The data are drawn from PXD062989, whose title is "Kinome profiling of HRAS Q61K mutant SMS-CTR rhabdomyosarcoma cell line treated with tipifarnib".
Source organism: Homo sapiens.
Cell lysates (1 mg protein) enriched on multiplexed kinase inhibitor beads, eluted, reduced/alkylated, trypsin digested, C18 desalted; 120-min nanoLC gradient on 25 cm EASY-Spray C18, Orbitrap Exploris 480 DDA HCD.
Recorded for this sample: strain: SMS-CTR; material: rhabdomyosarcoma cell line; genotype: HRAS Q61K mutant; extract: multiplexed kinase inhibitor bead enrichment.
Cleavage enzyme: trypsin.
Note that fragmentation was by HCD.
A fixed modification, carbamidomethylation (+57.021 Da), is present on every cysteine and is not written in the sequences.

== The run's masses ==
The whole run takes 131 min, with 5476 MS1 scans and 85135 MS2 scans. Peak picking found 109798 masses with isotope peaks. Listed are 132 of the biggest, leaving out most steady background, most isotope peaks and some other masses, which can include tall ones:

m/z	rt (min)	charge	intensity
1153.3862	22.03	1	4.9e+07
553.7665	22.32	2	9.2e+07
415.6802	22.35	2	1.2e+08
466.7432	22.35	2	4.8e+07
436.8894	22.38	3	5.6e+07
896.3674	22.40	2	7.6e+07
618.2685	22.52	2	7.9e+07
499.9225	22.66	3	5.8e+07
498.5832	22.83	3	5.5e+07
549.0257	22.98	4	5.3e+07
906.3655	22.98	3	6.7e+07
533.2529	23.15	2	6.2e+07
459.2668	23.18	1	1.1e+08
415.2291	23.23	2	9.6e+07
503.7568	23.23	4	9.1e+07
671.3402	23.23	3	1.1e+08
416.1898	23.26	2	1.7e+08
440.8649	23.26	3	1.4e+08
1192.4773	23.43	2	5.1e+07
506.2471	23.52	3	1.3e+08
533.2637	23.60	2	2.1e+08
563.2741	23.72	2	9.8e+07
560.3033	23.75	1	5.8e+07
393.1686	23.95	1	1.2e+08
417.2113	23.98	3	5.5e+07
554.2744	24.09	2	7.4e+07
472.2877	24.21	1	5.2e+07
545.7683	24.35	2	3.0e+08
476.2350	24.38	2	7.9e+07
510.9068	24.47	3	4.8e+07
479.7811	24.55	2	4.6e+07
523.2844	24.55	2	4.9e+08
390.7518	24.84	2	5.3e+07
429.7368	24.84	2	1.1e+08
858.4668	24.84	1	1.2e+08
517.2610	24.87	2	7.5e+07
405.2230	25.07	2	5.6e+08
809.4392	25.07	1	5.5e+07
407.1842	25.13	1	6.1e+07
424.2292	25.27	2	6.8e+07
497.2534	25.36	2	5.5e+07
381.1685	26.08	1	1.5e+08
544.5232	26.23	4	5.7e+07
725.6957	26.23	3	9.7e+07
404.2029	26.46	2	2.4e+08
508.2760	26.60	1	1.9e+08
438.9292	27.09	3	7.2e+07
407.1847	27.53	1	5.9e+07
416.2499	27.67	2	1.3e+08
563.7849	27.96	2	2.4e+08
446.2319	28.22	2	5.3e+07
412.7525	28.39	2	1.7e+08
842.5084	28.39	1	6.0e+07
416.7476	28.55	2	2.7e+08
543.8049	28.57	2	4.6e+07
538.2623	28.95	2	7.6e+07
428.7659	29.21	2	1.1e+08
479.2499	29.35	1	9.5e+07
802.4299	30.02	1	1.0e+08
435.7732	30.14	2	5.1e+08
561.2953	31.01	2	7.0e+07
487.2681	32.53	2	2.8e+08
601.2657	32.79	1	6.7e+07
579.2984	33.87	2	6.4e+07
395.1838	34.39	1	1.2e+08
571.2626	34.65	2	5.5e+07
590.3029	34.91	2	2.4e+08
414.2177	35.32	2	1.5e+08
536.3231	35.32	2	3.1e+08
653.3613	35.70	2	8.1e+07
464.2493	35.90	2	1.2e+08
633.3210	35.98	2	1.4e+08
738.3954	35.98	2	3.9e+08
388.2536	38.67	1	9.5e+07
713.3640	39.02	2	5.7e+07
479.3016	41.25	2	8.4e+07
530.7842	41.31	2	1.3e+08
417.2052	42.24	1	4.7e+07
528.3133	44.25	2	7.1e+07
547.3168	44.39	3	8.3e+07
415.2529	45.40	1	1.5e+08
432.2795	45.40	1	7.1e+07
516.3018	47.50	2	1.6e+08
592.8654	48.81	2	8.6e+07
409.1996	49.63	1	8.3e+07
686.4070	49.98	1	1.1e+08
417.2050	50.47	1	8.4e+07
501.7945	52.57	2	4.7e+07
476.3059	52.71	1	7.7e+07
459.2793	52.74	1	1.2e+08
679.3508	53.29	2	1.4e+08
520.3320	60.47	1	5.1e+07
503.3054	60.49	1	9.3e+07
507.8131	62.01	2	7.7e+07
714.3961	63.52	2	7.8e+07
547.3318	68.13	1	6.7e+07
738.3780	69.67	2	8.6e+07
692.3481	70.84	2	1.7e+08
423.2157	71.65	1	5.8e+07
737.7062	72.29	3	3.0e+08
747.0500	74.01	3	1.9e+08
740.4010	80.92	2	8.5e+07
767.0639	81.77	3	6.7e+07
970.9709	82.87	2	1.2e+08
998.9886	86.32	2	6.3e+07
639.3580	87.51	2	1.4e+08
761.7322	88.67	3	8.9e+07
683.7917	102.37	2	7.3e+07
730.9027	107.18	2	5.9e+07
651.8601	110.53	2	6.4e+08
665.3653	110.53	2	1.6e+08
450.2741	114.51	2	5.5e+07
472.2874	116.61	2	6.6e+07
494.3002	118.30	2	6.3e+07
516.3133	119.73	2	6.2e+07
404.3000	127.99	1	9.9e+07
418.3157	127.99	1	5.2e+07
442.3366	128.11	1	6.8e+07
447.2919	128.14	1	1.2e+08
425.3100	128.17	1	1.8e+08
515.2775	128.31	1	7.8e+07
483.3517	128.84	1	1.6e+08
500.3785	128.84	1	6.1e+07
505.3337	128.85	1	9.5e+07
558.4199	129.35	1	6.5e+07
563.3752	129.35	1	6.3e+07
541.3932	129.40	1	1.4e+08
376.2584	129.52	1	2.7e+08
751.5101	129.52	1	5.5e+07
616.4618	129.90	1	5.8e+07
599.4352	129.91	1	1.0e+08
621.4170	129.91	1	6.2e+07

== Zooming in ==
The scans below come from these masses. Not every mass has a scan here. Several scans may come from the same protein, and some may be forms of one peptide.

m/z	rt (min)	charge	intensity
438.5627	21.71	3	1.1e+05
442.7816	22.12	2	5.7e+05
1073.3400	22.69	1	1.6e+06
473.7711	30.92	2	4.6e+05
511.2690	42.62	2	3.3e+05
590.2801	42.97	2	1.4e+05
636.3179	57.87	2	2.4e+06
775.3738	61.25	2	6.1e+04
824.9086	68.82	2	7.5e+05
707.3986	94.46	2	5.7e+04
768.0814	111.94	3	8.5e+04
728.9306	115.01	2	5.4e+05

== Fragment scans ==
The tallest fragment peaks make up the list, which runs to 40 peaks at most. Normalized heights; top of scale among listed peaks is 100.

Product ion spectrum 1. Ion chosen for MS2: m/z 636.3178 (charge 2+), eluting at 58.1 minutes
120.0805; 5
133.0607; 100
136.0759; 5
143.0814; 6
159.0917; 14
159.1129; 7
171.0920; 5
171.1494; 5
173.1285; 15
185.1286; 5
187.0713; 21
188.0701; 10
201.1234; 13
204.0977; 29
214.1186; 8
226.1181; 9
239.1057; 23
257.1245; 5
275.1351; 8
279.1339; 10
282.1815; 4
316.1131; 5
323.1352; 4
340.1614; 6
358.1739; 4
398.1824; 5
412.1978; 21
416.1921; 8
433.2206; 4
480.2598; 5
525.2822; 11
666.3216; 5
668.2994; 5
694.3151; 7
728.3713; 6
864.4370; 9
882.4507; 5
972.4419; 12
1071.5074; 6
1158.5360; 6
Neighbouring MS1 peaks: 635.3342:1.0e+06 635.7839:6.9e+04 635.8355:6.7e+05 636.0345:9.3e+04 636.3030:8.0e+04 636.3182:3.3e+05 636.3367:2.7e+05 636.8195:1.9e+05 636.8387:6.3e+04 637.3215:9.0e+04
Ion assignments: y2 +PY 279.1339; y3 +H 416.1921; y8 972.4419; y9 +V 1071.5074; y10 +S 1158.5360; b2 +IS 201.1234; y3-H2O 398.1824; b3-H2O 282.1815; a2 173.1285; imm Y 136.0759
Putative peptide: ISVDEALQHPY
P(correct): 0.99

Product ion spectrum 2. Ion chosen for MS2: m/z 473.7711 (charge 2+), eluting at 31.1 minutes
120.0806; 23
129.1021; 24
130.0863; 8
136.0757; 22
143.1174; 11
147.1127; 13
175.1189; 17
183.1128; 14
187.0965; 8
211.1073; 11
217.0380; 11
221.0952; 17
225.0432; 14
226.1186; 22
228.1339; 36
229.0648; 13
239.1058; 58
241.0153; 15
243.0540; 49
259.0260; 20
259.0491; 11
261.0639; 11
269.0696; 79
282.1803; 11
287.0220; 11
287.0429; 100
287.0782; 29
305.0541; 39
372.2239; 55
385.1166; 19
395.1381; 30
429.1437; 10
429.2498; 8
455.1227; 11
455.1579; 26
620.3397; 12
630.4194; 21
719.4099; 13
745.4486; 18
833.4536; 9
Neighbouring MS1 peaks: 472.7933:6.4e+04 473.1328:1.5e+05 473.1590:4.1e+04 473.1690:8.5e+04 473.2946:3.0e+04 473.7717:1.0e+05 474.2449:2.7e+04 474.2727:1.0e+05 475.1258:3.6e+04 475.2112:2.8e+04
Ion assignments: y1 +K 147.1127; y3 +PQ 372.2239; y5 +FT 620.3397; y6 +V 719.4099; y7 +N 833.4536; b2 +LN 228.1339; y1-H2O 129.1021; y1-NH3 130.0863; b2-NH3 211.1073; imm F 120.0806
Putative peptide: LNVFTPQK
P(correct): 0.99

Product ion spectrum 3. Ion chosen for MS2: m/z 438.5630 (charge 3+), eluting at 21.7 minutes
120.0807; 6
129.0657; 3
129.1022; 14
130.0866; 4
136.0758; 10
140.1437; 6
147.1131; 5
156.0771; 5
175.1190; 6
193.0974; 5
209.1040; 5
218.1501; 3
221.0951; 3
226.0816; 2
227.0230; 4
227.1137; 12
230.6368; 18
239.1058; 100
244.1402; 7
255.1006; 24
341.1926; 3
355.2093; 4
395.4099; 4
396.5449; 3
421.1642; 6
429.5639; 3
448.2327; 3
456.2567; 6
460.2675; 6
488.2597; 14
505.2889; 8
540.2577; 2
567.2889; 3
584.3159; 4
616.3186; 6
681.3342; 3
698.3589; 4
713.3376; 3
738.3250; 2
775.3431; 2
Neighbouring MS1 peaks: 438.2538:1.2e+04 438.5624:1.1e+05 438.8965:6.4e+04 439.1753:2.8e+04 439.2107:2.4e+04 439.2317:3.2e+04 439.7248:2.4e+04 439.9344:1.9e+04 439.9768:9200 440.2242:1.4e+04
Ion assignments: y1 +K 147.1131; y2 +A 218.1501; y3 +H 355.2093; y4 +T 456.2567; y5 +Q 584.3159; y6 +N 698.3589; b2 +SR 244.1402; b3 +P 341.1926; b4 +F 488.2597; b5 +Q 616.3186; y1-H2O 129.1022; y1-NH3 130.0866; y5-NH3 567.2889; y6-NH3 681.3342; b2-NH3 227.1137; b6-NH3 713.3376; b9-NH3(2+) 540.2577; a4 460.2675; imm F 120.0807
Putative peptide: SRPFQNQTHAK
P(correct): 0.99

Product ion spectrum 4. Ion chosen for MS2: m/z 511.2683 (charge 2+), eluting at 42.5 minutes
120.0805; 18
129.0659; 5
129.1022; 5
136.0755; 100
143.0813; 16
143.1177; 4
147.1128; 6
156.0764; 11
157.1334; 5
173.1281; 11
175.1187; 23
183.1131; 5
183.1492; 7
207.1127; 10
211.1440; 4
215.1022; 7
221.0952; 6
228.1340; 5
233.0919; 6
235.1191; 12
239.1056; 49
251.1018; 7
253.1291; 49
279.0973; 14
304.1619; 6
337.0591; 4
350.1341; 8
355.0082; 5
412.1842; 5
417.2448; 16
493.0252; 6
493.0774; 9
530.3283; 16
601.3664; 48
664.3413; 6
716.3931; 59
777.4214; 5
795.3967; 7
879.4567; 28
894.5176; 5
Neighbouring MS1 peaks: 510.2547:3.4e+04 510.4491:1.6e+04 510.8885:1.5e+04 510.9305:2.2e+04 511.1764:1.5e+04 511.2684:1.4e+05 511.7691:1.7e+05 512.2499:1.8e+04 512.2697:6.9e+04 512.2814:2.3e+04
Ion assignments: y1 +R 175.1187; y2 +E 304.1619; y3 +L 417.2448; y4 +I 530.3283; y5 +A 601.3664; y6 +D 716.3931; y7 +Y 879.4567; b2 +AA 143.0813; internal-YD-CO 251.1018; internal-YD 279.0973; internal-AYD 350.1341; imm Y 136.0755
Putative peptide: AAYDAILER
P(correct): 0.99

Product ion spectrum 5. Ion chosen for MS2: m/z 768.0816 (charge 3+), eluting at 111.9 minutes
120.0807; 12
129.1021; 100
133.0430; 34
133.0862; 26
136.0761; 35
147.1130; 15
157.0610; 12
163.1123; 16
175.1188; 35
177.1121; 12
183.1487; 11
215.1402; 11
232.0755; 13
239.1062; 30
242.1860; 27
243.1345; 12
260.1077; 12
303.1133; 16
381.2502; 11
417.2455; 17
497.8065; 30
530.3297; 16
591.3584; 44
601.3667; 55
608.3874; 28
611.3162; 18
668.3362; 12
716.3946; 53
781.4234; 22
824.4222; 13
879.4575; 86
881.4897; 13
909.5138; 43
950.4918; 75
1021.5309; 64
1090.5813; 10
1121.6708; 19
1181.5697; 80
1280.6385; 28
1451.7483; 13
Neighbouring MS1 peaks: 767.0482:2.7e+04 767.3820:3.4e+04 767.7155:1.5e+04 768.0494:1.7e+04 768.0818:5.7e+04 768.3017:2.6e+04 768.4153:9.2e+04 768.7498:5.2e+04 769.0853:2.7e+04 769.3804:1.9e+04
Relative to scan 4, this peptide measures about 1280.70 Da heavier. The peaks in common include scan 4's y1, y3, y4, y5, y6 and y7.
Ion assignments: y1 +R 175.1188; y3 +LE 417.2455; y4 +I 530.3297; y5 +A 601.3667; y6 +D 716.3946; y7 +Y 879.4575; y8 +A 950.4918; y9 +A 1021.5309; y10 +C 1181.5697; y11 +V 1280.6385; b2 +LK 242.1860; b10 909.5138; b12 +IV 1121.6708; internal-LE-CO 215.1402; internal-CA 232.0755; internal-LE 243.1345; internal-VC 260.1077; internal-CAA 303.1133; imm C(cam) 133.0430; imm Y 136.0761
Putative peptide: LKPIGSGAQGIVCAAYDAILER
P(correct): 0.99

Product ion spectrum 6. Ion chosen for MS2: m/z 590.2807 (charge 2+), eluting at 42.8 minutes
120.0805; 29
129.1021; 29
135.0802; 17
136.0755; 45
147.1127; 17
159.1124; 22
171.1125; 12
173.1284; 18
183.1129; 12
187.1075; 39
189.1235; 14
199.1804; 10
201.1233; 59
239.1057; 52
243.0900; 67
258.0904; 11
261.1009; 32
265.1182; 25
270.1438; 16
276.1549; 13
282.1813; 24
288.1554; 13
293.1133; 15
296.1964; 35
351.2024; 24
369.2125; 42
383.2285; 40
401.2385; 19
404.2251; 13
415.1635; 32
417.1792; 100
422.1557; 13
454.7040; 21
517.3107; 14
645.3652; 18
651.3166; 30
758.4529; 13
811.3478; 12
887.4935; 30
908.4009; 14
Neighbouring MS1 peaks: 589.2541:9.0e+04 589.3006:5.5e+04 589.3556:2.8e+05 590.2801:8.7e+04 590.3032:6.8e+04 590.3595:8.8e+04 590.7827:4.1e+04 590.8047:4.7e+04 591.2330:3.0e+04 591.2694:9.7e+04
Ion assignments: y1 +K 147.1127; y5 651.3166; y6 +C 811.3478; y7 +P 908.4009; y7(2+) 454.7040; b2 +LG 171.1125; b4 +TP 369.2125; y1-H2O 129.1021; b4-H2O 351.2024; imm F 120.0805
Putative peptide: LGTPCPEFMK
P(correct): 0.99

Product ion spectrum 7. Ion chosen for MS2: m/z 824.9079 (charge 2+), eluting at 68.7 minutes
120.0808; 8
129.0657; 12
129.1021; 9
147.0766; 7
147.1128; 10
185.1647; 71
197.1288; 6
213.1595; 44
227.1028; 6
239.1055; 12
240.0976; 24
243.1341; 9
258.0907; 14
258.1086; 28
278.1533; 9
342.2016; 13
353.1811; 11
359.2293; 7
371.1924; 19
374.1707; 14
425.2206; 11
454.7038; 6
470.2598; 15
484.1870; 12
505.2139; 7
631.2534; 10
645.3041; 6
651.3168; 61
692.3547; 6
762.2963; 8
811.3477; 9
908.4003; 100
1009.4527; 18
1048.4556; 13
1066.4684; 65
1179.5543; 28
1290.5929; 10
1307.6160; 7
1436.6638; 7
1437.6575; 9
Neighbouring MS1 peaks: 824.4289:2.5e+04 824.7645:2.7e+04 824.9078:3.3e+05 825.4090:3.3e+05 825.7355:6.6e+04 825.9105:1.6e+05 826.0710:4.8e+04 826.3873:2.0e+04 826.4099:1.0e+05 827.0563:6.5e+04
Relative to scan 6, the neutral mass is about 469.25 Da heavier. Shared peaks include scan 6's y1, y5, y6, y7 and y7(2+).
Ion assignments: y1 +K 147.1128; y2 +M 278.1533; y3 +F 425.2206; y5 +PE 651.3168; y6 +C 811.3477; y7 +P 908.4003; y7(2+) 454.7038; y8 +T 1009.4527; y9 +G 1066.4684; y10 +L 1179.5543; y11 +Q 1307.6160; y12 +E 1436.6638; b2 +VI 213.1595; b3 +E 342.2016; b4 +Q 470.2598; y1-H2O 129.1021; y9-H2O 1048.4556; y11-NH3 1290.5929; y11-H2O(2+) 645.3041; a2 185.1647; internal-PE 227.1028; internal-EQ-H2O 240.0976; internal-IE 243.1341; internal-PC 258.0907; internal-EQ 258.1086; internal-IEQ-H2O 353.1811; internal-IEQ 371.1924; internal-PEF 374.1707; internal-PCPE 484.1870; internal-PEFM 505.2139; internal-PCPEF 631.2534; internal-PCPEFM 762.2963; imm F 120.0808; y12 iso1 1437.6575
Putative peptide: VIEQLGTPCPEFMK
P(correct): 0.99

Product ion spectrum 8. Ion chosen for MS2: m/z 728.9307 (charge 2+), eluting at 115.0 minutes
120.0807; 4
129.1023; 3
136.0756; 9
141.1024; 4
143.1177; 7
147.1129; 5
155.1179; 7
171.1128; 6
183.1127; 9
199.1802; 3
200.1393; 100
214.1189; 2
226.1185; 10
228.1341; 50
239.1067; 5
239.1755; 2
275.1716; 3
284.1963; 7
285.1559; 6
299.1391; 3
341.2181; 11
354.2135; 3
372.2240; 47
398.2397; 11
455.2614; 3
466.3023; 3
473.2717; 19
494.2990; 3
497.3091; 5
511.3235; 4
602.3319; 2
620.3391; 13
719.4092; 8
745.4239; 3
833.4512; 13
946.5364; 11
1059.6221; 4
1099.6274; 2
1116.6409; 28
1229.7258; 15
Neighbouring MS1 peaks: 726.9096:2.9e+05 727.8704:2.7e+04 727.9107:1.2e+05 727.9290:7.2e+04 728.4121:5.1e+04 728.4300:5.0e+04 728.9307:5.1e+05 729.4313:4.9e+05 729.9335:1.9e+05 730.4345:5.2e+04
Compared with scan 2, the neutral mass is about 510.32 Da heavier. The peaks in common include scan 2's y1, y3, y5, y6 and y7.
Ion assignments: y1 +K 147.1129; y2 +Q 275.1716; y3 +P 372.2240; y4 +T 473.2717; y5 +F 620.3391; y6 +V 719.4092; y7 +N 833.4512; y8 +L 946.5364; y9 +L 1059.6221; y10 +G 1116.6409; y11 +I 1229.7258; b2 +NI 228.1341; b3 +I 341.2181; b4 +G 398.2397; b5 +L 511.3235; y1-H2O 129.1023; y3-H2O 354.2135; y4-H2O 455.2614; y5-H2O 602.3319; b5-NH3 494.2990; a2 200.1393; internal-IG-CO 143.1177; internal-IG 171.1128; internal-NV 214.1189; internal-PQ 226.1185; internal-IIG 284.1963; imm F 120.0807
Putative peptide: NIIGLLNVFTPQK
P(correct): 0.99

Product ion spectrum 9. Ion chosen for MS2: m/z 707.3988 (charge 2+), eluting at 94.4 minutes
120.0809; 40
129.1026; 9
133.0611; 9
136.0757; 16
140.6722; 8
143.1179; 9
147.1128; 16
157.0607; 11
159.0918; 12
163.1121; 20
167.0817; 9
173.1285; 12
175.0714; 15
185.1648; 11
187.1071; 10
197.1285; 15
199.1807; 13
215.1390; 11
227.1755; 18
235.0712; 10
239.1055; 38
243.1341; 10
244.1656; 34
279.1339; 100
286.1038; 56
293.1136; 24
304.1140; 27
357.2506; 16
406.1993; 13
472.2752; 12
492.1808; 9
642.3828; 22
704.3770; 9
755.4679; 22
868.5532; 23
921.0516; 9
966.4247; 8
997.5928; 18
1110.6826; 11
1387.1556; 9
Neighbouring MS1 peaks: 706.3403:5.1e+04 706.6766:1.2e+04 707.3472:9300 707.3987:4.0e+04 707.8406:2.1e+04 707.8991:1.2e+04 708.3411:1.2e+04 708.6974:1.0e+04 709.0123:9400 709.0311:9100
Ion assignments: y1 +K 147.1128; y2 +P 244.1656; y3 +L 357.2506; y4 +D 472.2752; y6 +AV 642.3828; y7 +L 755.4679; y8 +I 868.5532; y9 +E 997.5928; y10 +I 1110.6826; b2 +SS 175.0714; b3 +E 304.1140; y1-H2O 129.1026; b2-H2O 157.0607; b3-H2O 286.1038
Putative peptide: SSEIEILAVDLPK
P(correct): 0.99

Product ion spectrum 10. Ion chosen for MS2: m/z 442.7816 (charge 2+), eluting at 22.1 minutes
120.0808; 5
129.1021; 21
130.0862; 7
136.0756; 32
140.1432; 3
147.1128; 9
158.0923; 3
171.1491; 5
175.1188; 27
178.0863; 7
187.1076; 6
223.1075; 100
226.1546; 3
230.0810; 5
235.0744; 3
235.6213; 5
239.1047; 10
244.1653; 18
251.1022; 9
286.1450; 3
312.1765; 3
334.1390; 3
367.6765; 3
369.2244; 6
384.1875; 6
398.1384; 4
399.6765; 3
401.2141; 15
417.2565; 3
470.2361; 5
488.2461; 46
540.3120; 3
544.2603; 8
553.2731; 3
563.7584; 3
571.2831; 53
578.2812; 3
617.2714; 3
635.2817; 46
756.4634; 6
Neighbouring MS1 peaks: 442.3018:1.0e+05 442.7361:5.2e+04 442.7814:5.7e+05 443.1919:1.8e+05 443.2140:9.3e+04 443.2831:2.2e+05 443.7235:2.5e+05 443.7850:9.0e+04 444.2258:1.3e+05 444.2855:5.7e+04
Ion assignments: y1 +K 147.1128; y7 756.4634; b2 +KP 226.1546; b5 +SNI 540.3120; y1-H2O 129.1021; y1-NH3 130.0862
Putative peptide: KPSNIVVK
P(correct): 0.55

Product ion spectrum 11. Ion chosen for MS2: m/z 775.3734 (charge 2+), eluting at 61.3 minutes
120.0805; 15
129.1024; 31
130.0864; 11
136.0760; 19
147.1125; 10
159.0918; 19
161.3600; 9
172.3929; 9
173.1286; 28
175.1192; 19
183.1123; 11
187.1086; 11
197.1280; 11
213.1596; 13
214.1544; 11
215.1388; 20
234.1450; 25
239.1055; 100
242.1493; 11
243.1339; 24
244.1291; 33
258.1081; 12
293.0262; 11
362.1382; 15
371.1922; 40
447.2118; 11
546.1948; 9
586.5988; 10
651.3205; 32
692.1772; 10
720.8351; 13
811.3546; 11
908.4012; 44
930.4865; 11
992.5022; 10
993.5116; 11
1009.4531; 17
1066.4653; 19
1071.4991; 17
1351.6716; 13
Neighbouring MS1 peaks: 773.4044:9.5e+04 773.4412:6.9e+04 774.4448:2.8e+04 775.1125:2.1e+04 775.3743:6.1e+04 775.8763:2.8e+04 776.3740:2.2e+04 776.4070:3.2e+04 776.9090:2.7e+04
Compared with scan 7, the neutral mass is about 99.07 Da lighter. The peaks in common include scan 7's y1, y5, y6, y7, y8 and y9. Shifted by that mass: that scan's b3 to 243.1339 (b2 here), b4 to 371.1922 (b3 here).
Ion assignments: y1 +K 147.1125; y5 651.3205; y6 +C 811.3546; y7 +P 908.4012; y8 +T 1009.4531; y9 +G 1066.4653; b2 +IE 243.1339; b3 +Q 371.1922; y1-H2O 129.1024; y1-NH3 130.0864; a2 215.1388; imm F 120.0805
Putative peptide: IEQLGTPCPEFMK
P(correct): 0.99

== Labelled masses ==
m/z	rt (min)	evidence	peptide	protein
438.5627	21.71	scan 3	SRPFQNQTHAK	MAPK8 (or a close relative)
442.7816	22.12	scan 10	KPSNIVVK (uncertain)	MAPK8 (or a close relative), if the peptide is right
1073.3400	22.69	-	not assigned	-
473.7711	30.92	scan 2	LNVFTPQK	MAPK8 (or a close relative)
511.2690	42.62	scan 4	AAYDAILER	MAPK8
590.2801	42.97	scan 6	LGTPCPEFMK	MAPK8 (or a close relative)
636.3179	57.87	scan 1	ISVDEALQHPY	MAPK8
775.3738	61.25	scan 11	IEQLGTPCPEFMK	MAPK8 (or a close relative)
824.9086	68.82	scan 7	VIEQLGTPCPEFMK	MAPK8 (or a close relative)
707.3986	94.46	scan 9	SSEIEILAVDLPK	EIF2AK4
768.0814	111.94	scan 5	LKPIGSGAQGIVCAAYDAILER	MAPK8
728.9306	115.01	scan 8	NIIGLLNVFTPQK	MAPK8

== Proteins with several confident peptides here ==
- Scans 1, 2, 3, 4, 5, 6, 7, 8 and 11: 9 peptides of Mitogen-activated protein kinase 8 (MAPK8, P45983). These scans cover residues 29-50, 58-68, 84-96, 237-250 and 310-320 of its 427 residues. 5 of the peptides could also come from a close relative. Scan 10 may belong here too.